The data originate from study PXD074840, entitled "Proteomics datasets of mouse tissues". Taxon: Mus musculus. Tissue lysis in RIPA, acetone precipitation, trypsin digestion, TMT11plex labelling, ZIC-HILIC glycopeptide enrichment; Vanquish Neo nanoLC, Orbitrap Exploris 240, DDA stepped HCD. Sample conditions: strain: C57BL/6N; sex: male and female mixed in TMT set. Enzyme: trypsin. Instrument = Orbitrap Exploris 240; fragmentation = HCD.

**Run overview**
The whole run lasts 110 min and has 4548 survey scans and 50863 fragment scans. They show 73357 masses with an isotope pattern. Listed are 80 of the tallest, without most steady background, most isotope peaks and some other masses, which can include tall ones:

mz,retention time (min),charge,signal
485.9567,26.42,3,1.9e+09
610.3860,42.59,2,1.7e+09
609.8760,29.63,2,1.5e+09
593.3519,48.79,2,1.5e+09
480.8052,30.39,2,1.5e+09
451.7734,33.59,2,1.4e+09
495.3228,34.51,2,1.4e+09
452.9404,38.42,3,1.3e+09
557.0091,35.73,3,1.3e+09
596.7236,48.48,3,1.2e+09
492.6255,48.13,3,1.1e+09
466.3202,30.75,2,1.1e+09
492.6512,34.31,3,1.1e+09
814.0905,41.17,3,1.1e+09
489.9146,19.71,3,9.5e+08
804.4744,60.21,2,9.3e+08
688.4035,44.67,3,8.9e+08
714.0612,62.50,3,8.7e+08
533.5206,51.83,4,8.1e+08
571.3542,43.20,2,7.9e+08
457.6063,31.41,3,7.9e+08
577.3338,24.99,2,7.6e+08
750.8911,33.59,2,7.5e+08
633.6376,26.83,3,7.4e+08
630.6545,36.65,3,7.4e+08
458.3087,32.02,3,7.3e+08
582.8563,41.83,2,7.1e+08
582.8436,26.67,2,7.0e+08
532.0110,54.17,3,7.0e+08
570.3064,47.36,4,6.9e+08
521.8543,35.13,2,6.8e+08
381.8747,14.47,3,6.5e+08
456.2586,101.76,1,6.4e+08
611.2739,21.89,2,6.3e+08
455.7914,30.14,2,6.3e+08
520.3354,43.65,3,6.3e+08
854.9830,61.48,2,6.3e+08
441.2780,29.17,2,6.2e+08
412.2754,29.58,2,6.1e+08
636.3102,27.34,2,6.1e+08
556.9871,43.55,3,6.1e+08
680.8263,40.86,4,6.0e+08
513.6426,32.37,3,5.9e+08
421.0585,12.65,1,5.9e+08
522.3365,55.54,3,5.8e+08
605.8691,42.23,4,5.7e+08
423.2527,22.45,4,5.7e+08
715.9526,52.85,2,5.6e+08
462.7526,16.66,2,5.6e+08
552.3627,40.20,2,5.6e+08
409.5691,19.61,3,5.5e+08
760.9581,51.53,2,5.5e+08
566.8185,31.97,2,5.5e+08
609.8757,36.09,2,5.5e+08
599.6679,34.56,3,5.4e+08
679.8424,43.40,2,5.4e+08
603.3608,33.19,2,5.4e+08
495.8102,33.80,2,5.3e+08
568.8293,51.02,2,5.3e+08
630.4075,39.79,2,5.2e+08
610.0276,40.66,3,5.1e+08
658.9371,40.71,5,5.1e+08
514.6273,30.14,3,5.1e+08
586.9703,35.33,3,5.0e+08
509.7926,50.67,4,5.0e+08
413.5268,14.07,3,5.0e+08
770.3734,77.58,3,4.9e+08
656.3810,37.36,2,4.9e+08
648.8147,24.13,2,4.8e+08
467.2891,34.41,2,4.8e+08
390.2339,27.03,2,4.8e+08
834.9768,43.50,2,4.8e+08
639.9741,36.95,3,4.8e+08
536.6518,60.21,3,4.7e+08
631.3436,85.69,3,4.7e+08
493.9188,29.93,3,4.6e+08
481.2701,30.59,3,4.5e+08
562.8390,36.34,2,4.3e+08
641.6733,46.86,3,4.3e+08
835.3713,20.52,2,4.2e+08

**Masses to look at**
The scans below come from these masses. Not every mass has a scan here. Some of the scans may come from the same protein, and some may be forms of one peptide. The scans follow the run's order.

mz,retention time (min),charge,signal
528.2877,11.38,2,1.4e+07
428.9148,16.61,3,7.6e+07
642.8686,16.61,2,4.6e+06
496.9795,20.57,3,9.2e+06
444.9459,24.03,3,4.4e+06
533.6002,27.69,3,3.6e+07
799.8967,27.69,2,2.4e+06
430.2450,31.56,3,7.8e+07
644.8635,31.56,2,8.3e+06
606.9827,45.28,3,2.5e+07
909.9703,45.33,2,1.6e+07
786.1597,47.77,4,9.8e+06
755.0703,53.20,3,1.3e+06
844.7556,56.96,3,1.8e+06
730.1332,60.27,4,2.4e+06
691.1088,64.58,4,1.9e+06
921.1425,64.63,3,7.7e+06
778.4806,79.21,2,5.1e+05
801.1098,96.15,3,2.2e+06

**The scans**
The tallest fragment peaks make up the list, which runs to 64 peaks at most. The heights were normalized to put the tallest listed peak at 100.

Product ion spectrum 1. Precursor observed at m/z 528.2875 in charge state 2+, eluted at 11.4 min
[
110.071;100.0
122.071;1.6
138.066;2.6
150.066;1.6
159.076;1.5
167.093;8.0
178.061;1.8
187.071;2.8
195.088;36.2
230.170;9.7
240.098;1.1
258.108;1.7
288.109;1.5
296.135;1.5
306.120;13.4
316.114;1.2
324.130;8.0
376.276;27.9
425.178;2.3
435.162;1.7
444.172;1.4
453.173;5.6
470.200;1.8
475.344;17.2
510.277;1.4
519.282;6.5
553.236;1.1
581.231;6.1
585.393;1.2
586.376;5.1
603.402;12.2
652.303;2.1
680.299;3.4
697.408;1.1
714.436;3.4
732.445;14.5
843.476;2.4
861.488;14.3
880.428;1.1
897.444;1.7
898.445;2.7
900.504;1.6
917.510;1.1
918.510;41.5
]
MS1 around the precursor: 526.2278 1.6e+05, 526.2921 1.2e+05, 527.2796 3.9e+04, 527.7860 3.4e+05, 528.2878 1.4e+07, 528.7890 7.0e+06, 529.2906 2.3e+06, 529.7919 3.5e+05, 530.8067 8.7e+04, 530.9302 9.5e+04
Assignments:
m/z 376.28: y1 +K(tmt)
m/z 475.34: y2 +V
m/z 603.40: y3 +Q
m/z 732.45: y4 +E
m/z 861.49: y5 +E
m/z 918.51: y6 +G
m/z 195.09: b2 +HG
m/z 324.13: b3 +E
m/z 453.17: b4 +E
m/z 581.23: b5 +Q
m/z 680.30: b6 +V
m/z 585.39: y3-H2O
m/z 586.38: y3-NH3
m/z 714.44: y4-H2O
m/z 843.48: y5-H2O
m/z 900.50: y6-H2O
m/z 306.12: b3-H2O
m/z 435.16: b4-H2O
m/z 167.09: a2
m/z 296.14: a3
m/z 425.18: a4
m/z 553.24: a5
m/z 652.30: a6
m/z 519.28: parent-H2O^2
m/z 159.08: internal-GE-CO
m/z 187.07: internal-GE
m/z 240.10: internal-EQ-H2O
m/z 258.11: internal-EQ
m/z 316.11: internal-GEE
m/z 444.17: internal-GEEQ
m/z 110.07: immonium H
m/z 230.17: cleaved tag
First choice: HGEEQVK(tmt) (prob. 99%)
Source protein: Phosphoglycerate mutase 2 (Pgam2, O70250)

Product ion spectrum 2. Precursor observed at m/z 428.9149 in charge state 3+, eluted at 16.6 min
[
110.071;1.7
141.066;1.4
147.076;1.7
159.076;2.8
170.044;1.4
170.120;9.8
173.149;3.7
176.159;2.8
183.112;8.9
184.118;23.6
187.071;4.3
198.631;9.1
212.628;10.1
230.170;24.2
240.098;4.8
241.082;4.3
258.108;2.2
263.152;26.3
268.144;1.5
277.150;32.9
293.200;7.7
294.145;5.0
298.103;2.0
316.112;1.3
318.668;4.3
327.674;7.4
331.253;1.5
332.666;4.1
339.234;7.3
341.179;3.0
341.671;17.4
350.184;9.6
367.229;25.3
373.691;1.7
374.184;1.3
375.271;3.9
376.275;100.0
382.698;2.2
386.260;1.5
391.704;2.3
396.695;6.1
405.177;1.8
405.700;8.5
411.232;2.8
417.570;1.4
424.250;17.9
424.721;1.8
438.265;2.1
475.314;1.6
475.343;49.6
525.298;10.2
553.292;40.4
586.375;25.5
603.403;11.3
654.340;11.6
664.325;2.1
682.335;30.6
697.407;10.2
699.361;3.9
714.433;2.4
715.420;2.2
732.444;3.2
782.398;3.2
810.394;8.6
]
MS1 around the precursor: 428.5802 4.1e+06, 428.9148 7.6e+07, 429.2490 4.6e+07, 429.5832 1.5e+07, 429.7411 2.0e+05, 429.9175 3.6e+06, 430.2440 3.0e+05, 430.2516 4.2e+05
Compared with scan 1, the neutral mass is about 229.16 Da heavier. The peaks in common include scan 1's y1, y2, y3 and y4. Shifted by that mass: scan 1's b2 to 424.25, b3 to 553.29, b4 to 682.34, b5 to 810.39.
Assignments:
m/z 376.28: y1 +K(tmt)
m/z 475.34: y2 +V
m/z 603.40: y3 +Q
m/z 732.44: y4 +E
m/z 367.23: b1 +(tmt)-H
m/z 184.12: b1^2
m/z 424.25: b2 +G
m/z 212.63: b2^2
m/z 553.29: b3 +E
m/z 277.15: b3^2
m/z 682.34: b4 +E
m/z 341.67: b4^2
m/z 810.39: b5 +Q
m/z 405.70: b5^2
m/z 586.38: y3-NH3
m/z 714.43: y4-H2O
m/z 715.42: y4-NH3
m/z 268.14: b3-H2O^2
m/z 664.33: b4-H2O
m/z 332.67: b4-H2O^2
m/z 396.70: b5-H2O^2
m/z 339.23: a1
m/z 525.30: a3
m/z 654.34: a4
m/z 782.40: a5
m/z 159.08: internal-GE-CO
m/z 187.07: internal-GE
m/z 240.10: internal-EQ-H2O
m/z 258.11: internal-EQ
m/z 298.10: internal-GEE-H2O
m/z 316.11: internal-GEE
m/z 110.07: immonium H
m/z 230.17: cleaved tag
First choice: (tmt)-HGEEQVK(tmt) (prob. 99%)
Source protein: Phosphoglycerate mutase 2 (Pgam2, O70250)

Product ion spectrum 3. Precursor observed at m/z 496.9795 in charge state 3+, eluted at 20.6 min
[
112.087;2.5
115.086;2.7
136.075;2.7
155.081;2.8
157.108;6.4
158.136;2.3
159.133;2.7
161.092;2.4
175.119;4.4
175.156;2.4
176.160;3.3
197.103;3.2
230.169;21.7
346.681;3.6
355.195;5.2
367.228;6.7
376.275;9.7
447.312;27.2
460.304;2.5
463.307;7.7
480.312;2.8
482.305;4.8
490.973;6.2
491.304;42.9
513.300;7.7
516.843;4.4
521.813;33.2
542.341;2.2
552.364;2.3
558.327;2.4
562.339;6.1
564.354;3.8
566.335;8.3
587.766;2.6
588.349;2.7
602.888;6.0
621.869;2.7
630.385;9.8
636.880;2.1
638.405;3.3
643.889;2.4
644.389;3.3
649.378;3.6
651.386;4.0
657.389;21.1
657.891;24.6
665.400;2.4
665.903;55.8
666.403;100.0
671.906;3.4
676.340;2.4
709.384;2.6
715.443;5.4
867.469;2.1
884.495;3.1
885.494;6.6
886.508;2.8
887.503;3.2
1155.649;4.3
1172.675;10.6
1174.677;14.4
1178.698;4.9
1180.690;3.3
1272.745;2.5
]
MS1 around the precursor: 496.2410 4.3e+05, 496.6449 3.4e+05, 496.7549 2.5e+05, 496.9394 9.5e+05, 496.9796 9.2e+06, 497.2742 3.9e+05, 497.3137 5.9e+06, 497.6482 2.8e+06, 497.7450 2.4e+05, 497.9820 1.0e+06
Assignments:
m/z 376.28: y1 +K(tmt)
m/z 447.31: y2 +A
m/z 562.34: y3 +D
m/z 460.30: y4^2 +K(tmt)
m/z 516.84: y5^2 +I
m/z 552.36: y6^2 +A
m/z 602.89: y7^2 +T
m/z 638.41: y8^2 +A
m/z 521.81: b8^2
m/z 197.10: b2-NH3
m/z 513.30: b8-NH3^2
m/z 490.97: parent-H2O^3
m/z 491.30: parent-NH3^3
m/z 112.09: immonium R-NH3
m/z 230.17: cleaved tag
First choice: RGATAIK(tmt)DAK(tmt) (prob. 99%)
Source protein: Phosphoglycerate mutase 2 (Pgam2, O70250)

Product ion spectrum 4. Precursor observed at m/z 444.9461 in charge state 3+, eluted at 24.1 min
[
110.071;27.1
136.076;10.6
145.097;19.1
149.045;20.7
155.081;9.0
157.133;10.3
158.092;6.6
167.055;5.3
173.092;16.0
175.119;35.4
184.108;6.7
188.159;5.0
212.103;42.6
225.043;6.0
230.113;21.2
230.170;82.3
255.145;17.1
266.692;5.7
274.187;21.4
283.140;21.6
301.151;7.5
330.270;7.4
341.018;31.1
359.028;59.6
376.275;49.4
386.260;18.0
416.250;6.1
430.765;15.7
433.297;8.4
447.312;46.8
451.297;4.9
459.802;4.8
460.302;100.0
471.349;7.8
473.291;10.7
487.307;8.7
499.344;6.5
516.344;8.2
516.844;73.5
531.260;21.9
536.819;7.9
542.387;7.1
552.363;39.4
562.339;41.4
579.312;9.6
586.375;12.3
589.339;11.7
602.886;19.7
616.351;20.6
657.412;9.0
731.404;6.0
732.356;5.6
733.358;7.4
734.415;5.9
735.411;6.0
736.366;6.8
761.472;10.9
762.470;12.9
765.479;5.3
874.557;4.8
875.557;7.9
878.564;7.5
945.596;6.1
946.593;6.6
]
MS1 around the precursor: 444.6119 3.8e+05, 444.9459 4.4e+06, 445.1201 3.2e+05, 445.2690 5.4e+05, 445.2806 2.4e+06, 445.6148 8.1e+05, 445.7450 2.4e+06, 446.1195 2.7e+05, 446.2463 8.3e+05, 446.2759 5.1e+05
Relative to scan 3, the neutral mass is about 156.10 Da lighter. Shared peaks include scan 3's y1, y2, y3, y4^2, y5^2, y6^2 and y7^2.
Assignments:
m/z 376.28: y1 +K(tmt)
m/z 447.31: y2 +A
m/z 562.34: y3 +D
m/z 460.30: y4^2 +K(tmt)
m/z 516.84: y5^2 +I
m/z 552.36: y6^2 +A
m/z 602.89: y7^2 +T
m/z 230.11: b3 +GAT
m/z 301.15: b4 +A
m/z 451.30: y4-H2O^2
m/z 212.10: b3-H2O
m/z 283.14: b4-H2O
m/z 145.10: internal-AT-CO
m/z 155.08: internal-AT-H2O
m/z 173.09: internal-AT
m/z 471.35: internal-IK(tmt)
m/z 473.29: internal-K(tmt)D
m/z 542.39: internal-AIK(tmt)
m/z 586.38: internal-IK(tmt)D
m/z 657.41: internal-AIK(tmt)D
m/z 230.17: cleaved tag
First choice: GATAIK(tmt)DAK(tmt) (prob. 99%)
Source protein: Phosphoglycerate mutase 2 (Pgam2, O70250)

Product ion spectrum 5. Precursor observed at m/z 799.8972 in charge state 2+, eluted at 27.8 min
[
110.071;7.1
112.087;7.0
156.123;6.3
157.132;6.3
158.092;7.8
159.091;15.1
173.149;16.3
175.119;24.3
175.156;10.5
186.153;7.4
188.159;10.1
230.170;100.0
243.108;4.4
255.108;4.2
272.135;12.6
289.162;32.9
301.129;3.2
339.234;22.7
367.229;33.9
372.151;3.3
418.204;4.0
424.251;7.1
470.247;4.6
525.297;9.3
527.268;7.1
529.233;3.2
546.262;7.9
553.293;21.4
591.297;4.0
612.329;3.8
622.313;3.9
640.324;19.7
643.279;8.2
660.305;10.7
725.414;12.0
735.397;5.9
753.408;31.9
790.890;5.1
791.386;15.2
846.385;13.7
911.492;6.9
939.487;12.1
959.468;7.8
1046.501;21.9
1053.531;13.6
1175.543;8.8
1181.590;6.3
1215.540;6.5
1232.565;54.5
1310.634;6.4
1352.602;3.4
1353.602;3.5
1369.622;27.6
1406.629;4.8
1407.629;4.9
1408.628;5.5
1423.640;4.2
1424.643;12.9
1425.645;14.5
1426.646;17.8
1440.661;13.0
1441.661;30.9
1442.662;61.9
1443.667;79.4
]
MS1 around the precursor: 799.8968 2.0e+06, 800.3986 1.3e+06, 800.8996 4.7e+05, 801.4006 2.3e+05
Assignments:
m/z 175.12: y1 +R
m/z 289.16: y2 +N
m/z 418.20: y3 +E
m/z 546.26: y4 +Q
m/z 660.31: y5 +N
m/z 846.39: y6 +W
m/z 959.47: y7 +L
m/z 1046.50: y8 +S
m/z 1175.54: y9 +E
m/z 1232.57: y10 +G
m/z 367.23: b1 +(tmt)-H
m/z 424.25: b2 +G
m/z 553.29: b3 +E
m/z 640.32: b4 +S
m/z 753.41: b5 +L
m/z 939.49: b6 +W
m/z 470.25: b6^2
m/z 1053.53: b7 +N
m/z 527.27: b7^2
m/z 1181.59: b8 +Q
m/z 591.30: b8^2
m/z 1310.63: b9 +E
m/z 158.09: y1-NH3
m/z 272.14: y2-NH3
m/z 529.23: y4-NH3
m/z 643.28: y5-NH3
m/z 1215.54: y10-NH3
m/z 622.31: b4-H2O
m/z 735.40: b5-H2O
m/z 339.23: a1
m/z 525.30: a3
m/z 612.33: a4
m/z 725.41: a5
m/z 911.49: a6
m/z 790.89: parent-H2O^2
m/z 791.39: parent-NH3^2
m/z 243.11: internal-NQ
m/z 301.13: internal-WN
m/z 372.15: internal-NQE
m/z 110.07: immonium H
m/z 112.09: immonium R-NH3
m/z 159.09: immonium W
m/z 230.17: cleaved tag
First choice: (tmt)-HGESLWNQENR (prob. 99%)
Source protein: Phosphoglycerate mutase 2 (Pgam2, O70250)

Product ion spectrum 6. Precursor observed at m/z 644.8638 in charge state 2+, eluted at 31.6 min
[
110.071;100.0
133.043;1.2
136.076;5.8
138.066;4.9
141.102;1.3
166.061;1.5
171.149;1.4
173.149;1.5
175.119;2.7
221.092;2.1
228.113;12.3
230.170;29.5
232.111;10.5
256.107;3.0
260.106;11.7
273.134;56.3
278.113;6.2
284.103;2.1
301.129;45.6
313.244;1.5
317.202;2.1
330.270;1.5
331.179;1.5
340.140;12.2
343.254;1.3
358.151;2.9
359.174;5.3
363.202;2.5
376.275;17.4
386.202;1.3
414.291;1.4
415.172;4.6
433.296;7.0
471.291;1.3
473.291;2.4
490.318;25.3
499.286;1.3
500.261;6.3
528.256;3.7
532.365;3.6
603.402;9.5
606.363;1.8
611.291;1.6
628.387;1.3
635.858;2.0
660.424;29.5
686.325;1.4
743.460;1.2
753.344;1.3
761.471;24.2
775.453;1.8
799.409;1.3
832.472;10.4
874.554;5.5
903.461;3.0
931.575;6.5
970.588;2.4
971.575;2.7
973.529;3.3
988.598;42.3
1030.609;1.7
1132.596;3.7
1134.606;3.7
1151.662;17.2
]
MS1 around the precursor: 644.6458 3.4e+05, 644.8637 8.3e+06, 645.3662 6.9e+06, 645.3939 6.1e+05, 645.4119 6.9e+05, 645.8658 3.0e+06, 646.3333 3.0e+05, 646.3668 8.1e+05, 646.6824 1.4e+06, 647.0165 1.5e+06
Assignments:
m/z 376.28: y1 +K(tmt)
m/z 490.32: y2 +N
m/z 603.40: y3 +L
m/z 660.42: y4 +G
m/z 761.47: y5 +T
m/z 874.55: y6 +L
m/z 931.58: y7 +G
m/z 988.60: y8 +G
m/z 1151.66: y9 +Y
m/z 301.13: b2 +HY
m/z 358.15: b3 +G
m/z 415.17: b4 +G
m/z 528.26: b5 +L
m/z 686.33: b7 +TG
m/z 799.41: b8 +L
m/z 473.29: y2-NH3
m/z 743.46: y5-H2O
m/z 970.59: y8-H2O
m/z 971.58: y8-NH3
m/z 340.14: b3-H2O
m/z 611.29: b6-H2O
m/z 273.13: a2
m/z 500.26: a5
m/z 635.86: parent-H2O^2
m/z 221.09: internal-YG
m/z 278.11: internal-YGG
m/z 386.20: internal-TGLN
m/z 110.07: immonium H
m/z 136.08: immonium Y
m/z 230.17: cleaved tag
First choice: HYGGLTGLNK(tmt) (prob. 99%)
Source protein: Phosphoglycerate mutase 2 (Pgam2, O70250) (or a close relative)

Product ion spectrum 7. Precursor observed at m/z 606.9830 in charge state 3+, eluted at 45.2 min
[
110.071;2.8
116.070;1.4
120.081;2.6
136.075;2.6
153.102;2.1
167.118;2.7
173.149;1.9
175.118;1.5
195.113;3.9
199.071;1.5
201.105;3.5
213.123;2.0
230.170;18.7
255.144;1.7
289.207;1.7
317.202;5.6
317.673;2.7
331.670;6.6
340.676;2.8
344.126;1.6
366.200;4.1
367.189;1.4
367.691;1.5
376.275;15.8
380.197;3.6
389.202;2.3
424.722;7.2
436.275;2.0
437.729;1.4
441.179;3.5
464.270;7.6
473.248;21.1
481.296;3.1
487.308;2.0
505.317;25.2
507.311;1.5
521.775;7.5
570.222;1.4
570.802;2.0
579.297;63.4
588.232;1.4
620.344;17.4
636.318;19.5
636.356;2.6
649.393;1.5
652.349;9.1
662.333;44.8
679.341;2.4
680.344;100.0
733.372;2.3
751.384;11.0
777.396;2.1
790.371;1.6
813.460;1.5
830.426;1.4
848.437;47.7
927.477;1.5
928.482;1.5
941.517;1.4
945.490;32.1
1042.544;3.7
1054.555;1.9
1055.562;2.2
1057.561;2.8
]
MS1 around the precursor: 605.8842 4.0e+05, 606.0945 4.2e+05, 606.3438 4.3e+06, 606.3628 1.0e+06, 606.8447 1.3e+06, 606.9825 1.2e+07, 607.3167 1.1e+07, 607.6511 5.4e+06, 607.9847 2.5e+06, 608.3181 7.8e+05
Assignments:
m/z 376.28: y1 +K(tmt)
m/z 505.32: y2 +E
m/z 620.34: y3 +D
m/z 751.38: y4 +M
m/z 848.44: y5 +P
m/z 424.72: y5^2
m/z 945.49: y6 +P
m/z 473.25: y6^2
m/z 1042.54: y7 +P
m/z 521.78: y7^2
m/z 317.20: b1 +(tmt)-S
m/z 464.27: b2 +F
m/z 579.30: b3 +D
m/z 680.34: b4 +T
m/z 777.40: b5 +P
m/z 487.31: y2-H2O
m/z 733.37: y4-H2O
m/z 367.19: y4-H2O^2
m/z 830.43: y5-H2O
m/z 927.48: y6-H2O
m/z 662.33: b4-H2O
m/z 289.21: a1
m/z 436.28: a2
m/z 652.35: a4
m/z 167.12: internal-PP-CO
m/z 195.11: internal-PP
m/z 344.13: internal-PMD
m/z 441.18: internal-PPMD
m/z 570.22: internal-PPMDE
m/z 120.08: immonium F
m/z 230.17: cleaved tag
m/z 928.48: y6-H2O 13C
First choice: (tmt)-SFDTPPPPMDEK(tmt) (prob. 99%)
Source protein: Phosphoglycerate mutase 2 (Pgam2, O70250)

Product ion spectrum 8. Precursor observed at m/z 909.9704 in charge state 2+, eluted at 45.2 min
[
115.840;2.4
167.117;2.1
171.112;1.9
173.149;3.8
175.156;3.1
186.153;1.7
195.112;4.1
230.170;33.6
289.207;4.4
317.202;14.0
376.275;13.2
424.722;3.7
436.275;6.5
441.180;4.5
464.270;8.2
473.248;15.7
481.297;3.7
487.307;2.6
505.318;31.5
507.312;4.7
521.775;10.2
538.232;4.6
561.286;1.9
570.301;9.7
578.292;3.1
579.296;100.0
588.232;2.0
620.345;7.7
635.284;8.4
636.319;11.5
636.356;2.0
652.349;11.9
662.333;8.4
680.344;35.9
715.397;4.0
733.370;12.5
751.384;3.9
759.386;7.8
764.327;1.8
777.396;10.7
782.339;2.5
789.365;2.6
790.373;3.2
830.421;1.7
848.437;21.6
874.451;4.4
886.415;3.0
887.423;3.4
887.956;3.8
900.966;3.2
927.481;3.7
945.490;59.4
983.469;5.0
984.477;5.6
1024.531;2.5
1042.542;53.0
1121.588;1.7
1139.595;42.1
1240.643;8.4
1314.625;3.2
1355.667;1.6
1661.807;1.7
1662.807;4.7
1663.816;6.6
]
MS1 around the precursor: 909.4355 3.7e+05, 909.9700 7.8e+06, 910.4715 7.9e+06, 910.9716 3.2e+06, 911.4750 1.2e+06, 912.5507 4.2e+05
Same neutral mass as scan 7, at another charge and at about the same time. Shared peaks include that scan's y2, y3, y4, y5, y6, y6^2, y7 and y7^2.
Assignments:
m/z 376.28: y1 +K(tmt)
m/z 505.32: y2 +E
m/z 620.35: y3 +D
m/z 751.38: y4 +M
m/z 848.44: y5 +P
m/z 945.49: y6 +P
m/z 473.25: y6^2
m/z 1042.54: y7 +P
m/z 521.78: y7^2
m/z 1139.60: y8 +P
m/z 570.30: y8^2
m/z 1240.64: y9 +T
m/z 1355.67: y10 +D
m/z 317.20: b1 +(tmt)-S
m/z 464.27: b2 +F
m/z 579.30: b3 +D
m/z 680.34: b4 +T
m/z 777.40: b5 +P
m/z 874.45: b6 +P
m/z 1314.63: b10
m/z 487.31: y2-H2O
m/z 733.37: y4-H2O
m/z 830.42: y5-H2O
m/z 927.48: y6-H2O
m/z 1024.53: y7-H2O
m/z 1121.59: y8-H2O
m/z 561.29: b3-H2O
m/z 662.33: b4-H2O
m/z 759.39: b5-H2O
m/z 289.21: a1
m/z 436.28: a2
m/z 652.35: a4
m/z 900.97: parent-H2O^2
m/z 167.12: internal-PP-CO
m/z 195.11: internal-PP
m/z 441.18: internal-PPMD
m/z 538.23: internal-PPPMD
m/z 635.28: internal-PPPPMD
m/z 230.17: cleaved tag
First choice: (tmt)-SFDTPPPPMDEK(tmt) (prob. 99%)
Source protein: Phosphoglycerate mutase 2 (Pgam2, O70250)

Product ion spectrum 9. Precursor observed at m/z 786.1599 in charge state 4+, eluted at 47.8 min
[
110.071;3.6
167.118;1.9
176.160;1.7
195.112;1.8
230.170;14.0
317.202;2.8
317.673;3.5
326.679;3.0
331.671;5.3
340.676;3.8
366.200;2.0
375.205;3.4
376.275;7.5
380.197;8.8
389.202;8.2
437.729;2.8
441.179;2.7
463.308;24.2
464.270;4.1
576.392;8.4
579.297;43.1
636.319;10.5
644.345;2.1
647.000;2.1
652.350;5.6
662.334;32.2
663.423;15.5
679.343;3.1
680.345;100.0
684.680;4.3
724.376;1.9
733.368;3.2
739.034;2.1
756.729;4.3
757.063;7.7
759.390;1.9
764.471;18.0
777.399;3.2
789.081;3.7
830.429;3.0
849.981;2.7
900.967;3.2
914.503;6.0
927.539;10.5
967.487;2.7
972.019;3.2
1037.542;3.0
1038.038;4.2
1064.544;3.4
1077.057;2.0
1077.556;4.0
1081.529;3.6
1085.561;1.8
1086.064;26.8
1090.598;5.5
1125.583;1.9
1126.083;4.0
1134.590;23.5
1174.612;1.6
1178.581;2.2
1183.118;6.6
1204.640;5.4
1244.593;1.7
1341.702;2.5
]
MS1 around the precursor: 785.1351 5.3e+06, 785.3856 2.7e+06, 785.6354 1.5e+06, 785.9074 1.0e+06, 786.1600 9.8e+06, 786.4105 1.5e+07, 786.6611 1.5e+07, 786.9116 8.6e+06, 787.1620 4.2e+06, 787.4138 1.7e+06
Against scan 7, the neutral mass is about 1322.68 Da heavier. The peaks in common include that scan's b1, b2, b3, b4, b5 and y1. Moved by the same mass, divided by the ion's charge: scan 7's y5^2 to 1086.06 (y14^2 here), y6^2 to 1134.59 (y15^2 here), y7^2 to 1183.12 (y16^2 here).
Assignments:
m/z 376.28: y1 +K(tmt)
m/z 463.31: y2 +S
m/z 576.39: y3 +I
m/z 663.42: y4 +S
m/z 764.47: y5 +T
m/z 927.54: y6 +Y
m/z 1090.60: y7 +Y
m/z 1204.64: y8 +N
m/z 1341.70: y9 +H
m/z 849.98: y10^2 +K(tmt)
m/z 914.50: y11^2 +E
m/z 972.02: y12^2 +D
m/z 1037.54: y13^2 +M
m/z 1086.06: y14^2 +P
m/z 724.38: y14^3
m/z 1134.59: y15^2 +P
m/z 756.73: y15^3
m/z 1183.12: y16^2 +P
m/z 789.08: y16^3
m/z 317.20: b1 +(tmt)-S
m/z 464.27: b2 +F
m/z 579.30: b3 +D
m/z 680.35: b4 +T
m/z 777.40: b5 +P
m/z 900.97: b12^2
m/z 684.68: b14^3 +HN
m/z 739.03: b15^3 +Y
m/z 1077.06: y14-H2O^2
m/z 1077.56: y14-NH3^2
m/z 1125.58: y15-H2O^2
m/z 1126.08: y15-NH3^2
m/z 1174.61: y16-NH3^2
m/z 662.33: b4-H2O
m/z 759.39: b5-H2O
m/z 652.35: a4
m/z 167.12: internal-PP-CO
m/z 195.11: internal-PP
m/z 389.20: internal-TSIS
m/z 441.18: internal-NYY
m/z 830.43: internal-PMDEK(tmt)
m/z 967.49: internal-PMDEK(tmt)H
m/z 110.07: immonium H
m/z 230.17: cleaved tag
m/z 757.06: y15^3 13C
m/z 1038.04: y13^2 13C
First choice: (tmt)-SFDTPPPPMDEK(tmt)HNYYTSISK(tmt) (prob. 99%)
Source protein: Phosphoglycerate mutase 2 (Pgam2, O70250)

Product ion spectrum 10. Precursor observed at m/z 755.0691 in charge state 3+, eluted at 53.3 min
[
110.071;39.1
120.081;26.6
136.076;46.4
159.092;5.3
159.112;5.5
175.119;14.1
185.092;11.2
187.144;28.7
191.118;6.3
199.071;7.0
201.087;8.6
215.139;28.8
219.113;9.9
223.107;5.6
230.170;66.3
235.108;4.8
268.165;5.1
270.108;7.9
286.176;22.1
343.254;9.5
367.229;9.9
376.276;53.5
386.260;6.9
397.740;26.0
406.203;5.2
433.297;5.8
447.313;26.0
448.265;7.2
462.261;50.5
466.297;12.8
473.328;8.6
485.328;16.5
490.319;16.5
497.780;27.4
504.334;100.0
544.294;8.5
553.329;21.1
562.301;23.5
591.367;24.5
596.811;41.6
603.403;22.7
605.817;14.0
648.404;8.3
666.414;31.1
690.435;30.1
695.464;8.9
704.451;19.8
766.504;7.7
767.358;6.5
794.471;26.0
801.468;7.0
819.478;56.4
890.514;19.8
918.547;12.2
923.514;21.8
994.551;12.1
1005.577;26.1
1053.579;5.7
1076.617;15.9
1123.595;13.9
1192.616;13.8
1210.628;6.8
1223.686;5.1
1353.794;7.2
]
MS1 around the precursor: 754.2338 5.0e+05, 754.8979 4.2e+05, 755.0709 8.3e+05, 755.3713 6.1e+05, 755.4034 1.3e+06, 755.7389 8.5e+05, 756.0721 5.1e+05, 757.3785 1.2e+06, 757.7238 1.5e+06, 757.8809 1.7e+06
Assignments:
m/z 376.28: y1 +K(tmt)
m/z 447.31: y2 +A
m/z 504.33: y3 +G
m/z 603.40: y4 +V
m/z 690.44: y5 +S
m/z 819.48: y6 +E
m/z 890.51: y7 +A
m/z 1053.58: y8 +Y
m/z 367.23: b1 +(tmt)-H
m/z 466.30: b2 +V
m/z 553.33: b3 +S
m/z 666.41: b4 +I
m/z 794.47: b5 +Q
m/z 397.74: b5^2
m/z 923.51: b6 +E
m/z 462.26: b6^2
m/z 994.55: b7 +A
m/z 497.78: b7^2
m/z 1123.60: b8 +E
m/z 562.30: b8^2
m/z 1210.63: b9 +S
m/z 605.82: b9^2
m/z 801.47: y6-H2O
m/z 268.17: b3-H2O^2
m/z 648.40: b4-H2O
m/z 1192.62: b9-H2O
m/z 596.81: b9-H2O^2
m/z 201.09: internal-EA
m/z 235.11: internal-YA
m/z 110.07: immonium H
m/z 136.08: immonium Y
m/z 230.17: cleaved tag
First choice: (tmt)-HVSIQEAESYAESVGAK(tmt) (prob. 99%)
Source protein: Ras-related protein Rab-21 (Rab21, P35282)

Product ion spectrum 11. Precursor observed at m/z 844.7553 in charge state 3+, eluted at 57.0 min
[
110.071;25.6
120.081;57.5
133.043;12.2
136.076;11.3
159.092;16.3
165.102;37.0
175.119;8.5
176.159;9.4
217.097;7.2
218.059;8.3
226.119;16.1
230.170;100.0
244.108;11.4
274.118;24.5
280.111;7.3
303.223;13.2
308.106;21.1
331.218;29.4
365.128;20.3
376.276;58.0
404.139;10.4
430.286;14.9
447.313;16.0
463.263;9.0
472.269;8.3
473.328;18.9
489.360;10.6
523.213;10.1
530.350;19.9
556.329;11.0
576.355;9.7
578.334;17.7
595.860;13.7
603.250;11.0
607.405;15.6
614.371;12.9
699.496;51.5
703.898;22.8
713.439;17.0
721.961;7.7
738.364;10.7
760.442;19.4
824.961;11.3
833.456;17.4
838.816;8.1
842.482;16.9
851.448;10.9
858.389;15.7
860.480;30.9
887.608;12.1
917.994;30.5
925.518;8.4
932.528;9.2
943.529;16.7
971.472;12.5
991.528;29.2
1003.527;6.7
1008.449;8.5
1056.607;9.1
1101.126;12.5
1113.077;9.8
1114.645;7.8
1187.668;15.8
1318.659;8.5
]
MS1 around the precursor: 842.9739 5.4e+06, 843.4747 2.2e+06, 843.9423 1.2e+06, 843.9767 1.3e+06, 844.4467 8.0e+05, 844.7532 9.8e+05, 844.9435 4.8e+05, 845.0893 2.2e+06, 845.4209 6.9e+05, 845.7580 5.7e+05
Assignments:
m/z 376.28: y1 +K(tmt)
m/z 447.31: y2 +A
m/z 576.36: y3 +E
m/z 833.46: y6 +GAE
m/z 595.86: y7^2 +K(tmt)
m/z 703.90: y9^2 +SE
m/z 760.44: y10^2 +L
m/z 824.96: y11^2 +E
m/z 860.48: y12^2 +A
m/z 917.99: y13^2 +D
m/z 991.53: y14^2 +F
m/z 1113.08: y16^2 +GW
m/z 308.11: b2 +FC(cam)
m/z 365.13: b3 +G
m/z 430.29: y2-NH3
m/z 280.11: a2
m/z 404.14: internal-C(cam)GW
m/z 120.08: immonium F
m/z 133.04: immonium C(cam)
m/z 159.09: immonium W
m/z 230.17: cleaved tag
First choice: FC(cam)GWFDAELSEK(tmt)GAEEAK(tmt) (prob. 99%)
Source protein: Phosphoglycerate mutase 2 (Pgam2, O70250)

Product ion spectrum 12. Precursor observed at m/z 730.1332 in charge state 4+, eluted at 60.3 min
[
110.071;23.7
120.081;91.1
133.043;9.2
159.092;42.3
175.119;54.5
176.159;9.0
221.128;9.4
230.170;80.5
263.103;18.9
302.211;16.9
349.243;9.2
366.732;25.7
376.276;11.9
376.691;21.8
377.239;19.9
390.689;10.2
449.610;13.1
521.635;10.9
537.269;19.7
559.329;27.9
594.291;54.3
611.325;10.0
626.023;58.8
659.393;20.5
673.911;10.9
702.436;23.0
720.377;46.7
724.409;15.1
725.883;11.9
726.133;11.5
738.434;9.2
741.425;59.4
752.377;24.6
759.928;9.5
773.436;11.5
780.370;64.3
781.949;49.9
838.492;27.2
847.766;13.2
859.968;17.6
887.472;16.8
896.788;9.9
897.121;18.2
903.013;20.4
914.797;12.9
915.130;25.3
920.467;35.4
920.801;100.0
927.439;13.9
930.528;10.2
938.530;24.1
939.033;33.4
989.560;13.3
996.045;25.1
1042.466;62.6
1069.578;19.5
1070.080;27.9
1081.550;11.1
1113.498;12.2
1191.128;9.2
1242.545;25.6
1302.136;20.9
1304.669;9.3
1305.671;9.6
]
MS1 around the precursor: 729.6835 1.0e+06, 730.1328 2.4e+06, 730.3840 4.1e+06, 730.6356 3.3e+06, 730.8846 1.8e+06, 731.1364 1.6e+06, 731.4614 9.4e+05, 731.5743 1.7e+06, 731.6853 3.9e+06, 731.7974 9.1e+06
Assignments:
m/z 175.12: y1 +R
m/z 302.21: y3^2 +AK(tmt)
m/z 366.73: y4^2 +E
m/z 989.56: y7 +GAE
m/z 673.91: y8^2 +K(tmt)
m/z 449.61: y8^3
m/z 738.43: y9^2 +E
m/z 781.95: y10^2 +S
m/z 521.64: y10^3
m/z 838.49: y11^2 +L
m/z 559.33: y11^3
m/z 903.01: y12^2 +E
m/z 938.53: y13^2 +A
m/z 626.02: y13^3
m/z 996.05: y14^2 +D
m/z 1069.58: y15^2 +F
m/z 1191.13: y17^2 +GW
m/z 847.77: y18^3 +C(cam)
m/z 377.24: b1 +(tmt)-F
m/z 537.27: b2 +C(cam)
m/z 594.29: b3 +G
m/z 780.37: b4 +W
m/z 927.44: b5 +F
m/z 1042.47: b6 +D
m/z 1113.50: b7 +A
m/z 1242.55: b8 +E
m/z 915.13: b18^3
m/z 773.44: y10-NH3^2
m/z 349.24: a1
m/z 752.38: a4
m/z 725.88: parent-NH3^4
m/z 263.10: internal-FD
m/z 120.08: immonium F
m/z 133.04: immonium C(cam)
m/z 159.09: immonium W
m/z 230.17: cleaved tag
m/z 726.13: parent-NH3^4 13C
m/z 939.03: y13^2 13C
m/z 1070.08: y15^2 13C
First choice: (tmt)-FC(cam)GWFDAELSEK(tmt)GAEEAK(tmt)R (prob. 99%)
Source protein: Phosphoglycerate mutase 2 (Pgam2, O70250)

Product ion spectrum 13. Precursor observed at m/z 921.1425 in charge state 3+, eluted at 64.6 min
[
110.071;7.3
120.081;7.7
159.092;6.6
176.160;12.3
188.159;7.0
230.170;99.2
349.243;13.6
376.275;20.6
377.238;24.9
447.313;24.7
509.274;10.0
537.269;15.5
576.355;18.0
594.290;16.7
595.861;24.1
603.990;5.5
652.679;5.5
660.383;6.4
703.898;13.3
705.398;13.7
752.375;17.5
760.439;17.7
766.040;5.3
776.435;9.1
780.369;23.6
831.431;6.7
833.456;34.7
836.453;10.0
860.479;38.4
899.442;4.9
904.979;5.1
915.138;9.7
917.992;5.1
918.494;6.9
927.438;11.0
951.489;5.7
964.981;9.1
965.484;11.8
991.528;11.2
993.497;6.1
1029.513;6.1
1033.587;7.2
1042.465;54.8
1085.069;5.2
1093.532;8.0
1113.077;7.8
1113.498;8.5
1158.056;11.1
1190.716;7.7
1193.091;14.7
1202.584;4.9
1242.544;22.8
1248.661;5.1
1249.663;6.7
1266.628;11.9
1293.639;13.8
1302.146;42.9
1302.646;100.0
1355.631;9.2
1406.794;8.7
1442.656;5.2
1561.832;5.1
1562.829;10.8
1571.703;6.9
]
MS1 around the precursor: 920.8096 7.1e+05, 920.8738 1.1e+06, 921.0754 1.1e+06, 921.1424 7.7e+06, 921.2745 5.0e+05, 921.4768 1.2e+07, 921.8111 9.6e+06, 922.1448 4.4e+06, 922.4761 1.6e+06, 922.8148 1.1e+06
Compared with scan 11, the neutral mass is about 229.16 Da heavier. The peaks in common include that scan's y6, y7^2, y9^2, y10^2, y12^2, y13^2, y14^2 and y16^2. Shifted by that mass: that scan's b2 to 537.27, b3 to 594.29.
Assignments:
m/z 376.28: y1 +K(tmt)
m/z 447.31: y2 +A
m/z 576.36: y3 +E
m/z 705.40: y4 +E
m/z 776.44: y5 +A
m/z 833.46: y6 +G
m/z 1190.72: y7 +K(tmt)
m/z 595.86: y7^2
m/z 660.38: y8^2 +E
m/z 1406.79: y9 +S
m/z 703.90: y9^2
m/z 760.44: y10^2 +L
m/z 860.48: y12^2 +AE
m/z 917.99: y13^2 +D
m/z 991.53: y14^2 +F
m/z 1113.08: y16^2 +GW
m/z 1193.09: y17^2 +C(cam)
m/z 377.24: b1 +(tmt)-F
m/z 537.27: b2 +C(cam)
m/z 594.29: b3 +G
m/z 780.37: b4 +W
m/z 927.44: b5 +F
m/z 1042.47: b6 +D
m/z 1113.50: b7 +A
m/z 1242.54: b8 +E
m/z 1355.63: b9 +L
m/z 1442.66: b10 +S
m/z 1571.70: b11 +E
m/z 964.98: b12^2 +K(tmt)
m/z 993.50: b13^2 +G
m/z 1093.53: b15^2 +AE
m/z 1158.06: b16^2 +E
m/z 349.24: a1
m/z 509.27: a2
m/z 752.38: a4
m/z 899.44: a5
m/z 915.14: parent-H2O^3
m/z 120.08: immonium F
m/z 159.09: immonium W
m/z 230.17: cleaved tag
m/z 918.49: y13^2 13C
m/z 965.48: b12^2 13C
First choice: (tmt)-FC(cam)GWFDAELSEK(tmt)GAEEAK(tmt) (prob. 99%)
Source protein: Phosphoglycerate mutase 2 (Pgam2, O70250)

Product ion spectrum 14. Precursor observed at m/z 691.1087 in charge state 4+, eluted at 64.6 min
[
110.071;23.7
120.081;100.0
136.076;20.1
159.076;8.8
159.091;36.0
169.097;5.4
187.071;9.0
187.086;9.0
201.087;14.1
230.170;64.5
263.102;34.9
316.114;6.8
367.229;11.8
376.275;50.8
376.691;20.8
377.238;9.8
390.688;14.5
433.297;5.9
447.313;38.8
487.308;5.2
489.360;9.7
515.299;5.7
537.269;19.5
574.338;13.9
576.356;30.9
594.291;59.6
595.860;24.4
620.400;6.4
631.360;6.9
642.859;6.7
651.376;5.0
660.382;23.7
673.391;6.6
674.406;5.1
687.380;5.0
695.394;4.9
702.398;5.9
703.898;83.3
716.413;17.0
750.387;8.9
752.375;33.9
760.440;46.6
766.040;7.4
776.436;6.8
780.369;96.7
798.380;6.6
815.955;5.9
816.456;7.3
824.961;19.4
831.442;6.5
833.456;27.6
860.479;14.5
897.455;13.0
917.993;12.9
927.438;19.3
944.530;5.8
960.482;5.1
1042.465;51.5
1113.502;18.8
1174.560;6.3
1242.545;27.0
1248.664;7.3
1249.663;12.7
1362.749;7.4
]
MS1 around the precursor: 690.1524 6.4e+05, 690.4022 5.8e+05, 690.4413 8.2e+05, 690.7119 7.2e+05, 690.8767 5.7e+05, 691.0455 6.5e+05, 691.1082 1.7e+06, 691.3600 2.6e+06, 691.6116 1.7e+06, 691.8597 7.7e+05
Same neutral mass as scan 13, in a different charge state and at about the same time. The peaks in common include scan 13's y5, y6, y7^2, y8^2, y9^2, y10^2, y12^2 and y13^2.
Assignments:
m/z 376.28: y1 +K(tmt)
m/z 447.31: y2 +A
m/z 576.36: y3 +E
m/z 776.44: y5 +AE
m/z 833.46: y6 +G
m/z 595.86: y7^2 +K(tmt)
m/z 660.38: y8^2 +E
m/z 703.90: y9^2 +S
m/z 760.44: y10^2 +L
m/z 824.96: y11^2 +E
m/z 860.48: y12^2 +A
m/z 917.99: y13^2 +D
m/z 377.24: b1 +(tmt)-F
m/z 537.27: b2 +C(cam)
m/z 594.29: b3 +G
m/z 780.37: b4 +W
m/z 927.44: b5 +F
m/z 1042.47: b6 +D
m/z 1113.50: b7 +A
m/z 1242.55: b8 +E
m/z 651.38: y8-H2O^2
m/z 815.96: y11-H2O^2
m/z 752.38: a4
m/z 159.08: internal-DA-CO
m/z 187.07: internal-DA
m/z 201.09: internal-AE
m/z 263.10: internal-FD
m/z 316.11: internal-DAE
m/z 487.31: internal-EK(tmt)
m/z 574.34: internal-SEK(tmt)
m/z 631.36: internal-SEK(tmt)G
m/z 120.08: immonium F
m/z 159.09: immonium W
m/z 230.17: cleaved tag
m/z 816.46: y11-H2O^2 13C
First choice: (tmt)-FC(cam)GWFDAELSEK(tmt)GAEEAK(tmt) (prob. 99%)
Source protein: Phosphoglycerate mutase 2 (Pgam2, O70250)

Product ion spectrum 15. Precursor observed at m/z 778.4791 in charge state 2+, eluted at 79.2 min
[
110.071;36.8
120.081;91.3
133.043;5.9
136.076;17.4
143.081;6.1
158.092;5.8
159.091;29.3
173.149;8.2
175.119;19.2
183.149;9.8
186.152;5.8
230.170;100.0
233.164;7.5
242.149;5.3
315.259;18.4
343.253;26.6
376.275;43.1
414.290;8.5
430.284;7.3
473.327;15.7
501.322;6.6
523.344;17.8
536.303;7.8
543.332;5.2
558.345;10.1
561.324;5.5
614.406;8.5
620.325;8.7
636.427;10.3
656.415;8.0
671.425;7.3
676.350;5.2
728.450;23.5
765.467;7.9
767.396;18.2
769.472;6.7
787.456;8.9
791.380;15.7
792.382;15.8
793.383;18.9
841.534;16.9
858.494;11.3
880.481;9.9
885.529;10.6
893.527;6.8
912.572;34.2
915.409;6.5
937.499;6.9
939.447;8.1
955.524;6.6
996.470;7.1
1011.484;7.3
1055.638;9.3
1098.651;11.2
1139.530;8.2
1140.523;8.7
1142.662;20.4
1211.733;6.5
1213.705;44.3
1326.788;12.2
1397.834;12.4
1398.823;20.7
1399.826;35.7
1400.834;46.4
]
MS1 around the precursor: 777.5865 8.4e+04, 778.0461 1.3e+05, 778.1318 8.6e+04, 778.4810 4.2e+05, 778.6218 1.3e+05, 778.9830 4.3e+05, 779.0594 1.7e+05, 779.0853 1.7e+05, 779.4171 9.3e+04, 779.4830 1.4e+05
Assignments:
m/z 175.12: y1 +R
m/z 885.53: y8
m/z 1055.64: y10 +GL
m/z 1142.66: y11 +S
m/z 1213.71: y12 +A
m/z 343.25: b1 +(tmt)-I
m/z 414.29: b2 +A
m/z 501.32: b3 +S
m/z 558.35: b4 +G
m/z 671.43: b5 +L
m/z 728.45: b6 +G
m/z 841.53: b7 +L
m/z 912.57: b8 +A
m/z 1098.65: b9 +W
m/z 1211.73: b10 +I
m/z 158.09: y1-NH3
m/z 315.26: a1
m/z 473.33: a3
m/z 769.47: parent-H2O^2
m/z 242.15: internal-GLA
m/z 159.09: immonium W
m/z 230.17: cleaved tag
First choice: (tmt)-IASGLGLAWIIGR (prob. 99%)
Source protein: Glutathione S-transferase 3, mitochondrial (Mgst3, Q9CPU4)

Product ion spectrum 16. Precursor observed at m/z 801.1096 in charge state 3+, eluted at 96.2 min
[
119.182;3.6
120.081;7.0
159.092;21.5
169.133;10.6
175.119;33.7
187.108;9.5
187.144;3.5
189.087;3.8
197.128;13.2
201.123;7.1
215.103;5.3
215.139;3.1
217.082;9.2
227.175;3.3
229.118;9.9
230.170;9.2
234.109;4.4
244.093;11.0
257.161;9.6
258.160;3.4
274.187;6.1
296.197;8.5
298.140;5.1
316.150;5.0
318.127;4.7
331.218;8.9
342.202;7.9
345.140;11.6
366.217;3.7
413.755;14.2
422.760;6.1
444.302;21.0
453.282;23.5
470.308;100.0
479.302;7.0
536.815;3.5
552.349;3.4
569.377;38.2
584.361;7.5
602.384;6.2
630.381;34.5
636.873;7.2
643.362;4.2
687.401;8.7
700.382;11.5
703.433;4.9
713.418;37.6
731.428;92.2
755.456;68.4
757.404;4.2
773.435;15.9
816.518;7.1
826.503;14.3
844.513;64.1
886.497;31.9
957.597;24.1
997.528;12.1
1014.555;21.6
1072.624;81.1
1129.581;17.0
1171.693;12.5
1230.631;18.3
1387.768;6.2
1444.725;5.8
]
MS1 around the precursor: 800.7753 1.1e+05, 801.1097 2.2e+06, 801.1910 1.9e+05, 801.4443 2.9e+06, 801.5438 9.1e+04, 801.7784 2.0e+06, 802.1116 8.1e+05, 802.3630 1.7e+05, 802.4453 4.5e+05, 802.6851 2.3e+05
Assignments:
m/z 175.12: y1 +R
m/z 274.19: y2 +V
m/z 470.31: y4 +PV
m/z 569.38: y5 +V
m/z 755.46: y6 +W
m/z 886.50: y7 +M
m/z 1014.56: y8 +Q
m/z 1129.58: y9 +D
m/z 1230.63: y10 +T
m/z 1444.73: y12 +DV
m/z 331.22: b1 +(tmt)-T
m/z 444.30: b2 +L
m/z 630.38: b3 +W
m/z 731.43: b4 +T
m/z 844.51: b5 +I
m/z 957.60: b6 +L
m/z 1072.62: b7 +D
m/z 1171.69: b8 +V
m/z 1387.77: b10 +TD
m/z 257.16: y2-NH3
m/z 453.28: y4-NH3
m/z 552.35: y5-NH3
m/z 997.53: y8-NH3
m/z 713.42: b4-H2O
m/z 826.50: b5-H2O
m/z 602.38: a3
m/z 703.43: a4
m/z 816.52: a5
m/z 169.13: internal-VP-CO
m/z 187.11: internal-DV-CO
m/z 187.14: internal-TI-CO
m/z 189.09: internal-TD-CO
m/z 197.13: internal-VP
m/z 201.12: internal-VT
m/z 215.10: internal-DV
m/z 215.14: internal-TI
m/z 217.08: internal-TD
m/z 227.18: internal-IL
m/z 229.12: internal-LD
m/z 244.09: internal-DQ
m/z 296.20: internal-VPV
m/z 298.14: internal-DVT-H2O
m/z 316.15: internal-DVT
m/z 318.13: internal-MW
m/z 342.20: internal-ILD
m/z 345.14: internal-TDQ
m/z 159.09: immonium W
m/z 230.17: cleaved tag
First choice: (tmt)-TLWTILDVTDQMWVPVVR (prob. 99%)
Source protein: Phosphoglycerate mutase 2 (Pgam2, O70250)

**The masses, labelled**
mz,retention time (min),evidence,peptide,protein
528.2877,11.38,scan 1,HGEEQVK(tmt),Pgam2
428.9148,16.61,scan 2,(tmt)-HGEEQVK(tmt),Pgam2
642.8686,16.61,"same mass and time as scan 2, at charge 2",(tmt)-HGEEQVK(tmt),Pgam2
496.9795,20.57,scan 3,RGATAIK(tmt)DAK(tmt),Pgam2
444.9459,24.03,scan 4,GATAIK(tmt)DAK(tmt),Pgam2
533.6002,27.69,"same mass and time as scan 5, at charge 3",(tmt)-HGESLWNQENR,Pgam2
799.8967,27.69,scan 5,(tmt)-HGESLWNQENR,Pgam2
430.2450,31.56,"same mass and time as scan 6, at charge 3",HYGGLTGLNK(tmt),Pgam2 (or a close relative)
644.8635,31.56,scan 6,HYGGLTGLNK(tmt),Pgam2 (or a close relative)
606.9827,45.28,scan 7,(tmt)-SFDTPPPPMDEK(tmt),Pgam2
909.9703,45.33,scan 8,(tmt)-SFDTPPPPMDEK(tmt),Pgam2
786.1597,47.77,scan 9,(tmt)-SFDTPPPPMDEK(tmt)HNYYTSISK(tmt),Pgam2
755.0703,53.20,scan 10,(tmt)-HVSIQEAESYAESVGAK(tmt),Rab21
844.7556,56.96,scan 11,FC(cam)GWFDAELSEK(tmt)GAEEAK(tmt),Pgam2
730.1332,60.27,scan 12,(tmt)-FC(cam)GWFDAELSEK(tmt)GAEEAK(tmt)R,Pgam2
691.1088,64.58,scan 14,(tmt)-FC(cam)GWFDAELSEK(tmt)GAEEAK(tmt),Pgam2
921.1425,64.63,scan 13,(tmt)-FC(cam)GWFDAELSEK(tmt)GAEEAK(tmt),Pgam2
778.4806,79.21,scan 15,(tmt)-IASGLGLAWIIGR,Mgst3
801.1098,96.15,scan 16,(tmt)-TLWTILDVTDQMWVPVVR,Pgam2

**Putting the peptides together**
- Scans 1, 2, 3, 4, 5, 6, 7, 8, 9, 11, 12, 13, 14 and 16: 10 peptides of Phosphoglycerate mutase 2 (Pgam2, O70250). These scans cover residues 11-49, 66-83, 91-100, 107-113 and 118-138 of its 253 residues. 1 of the peptides could also come from a close relative.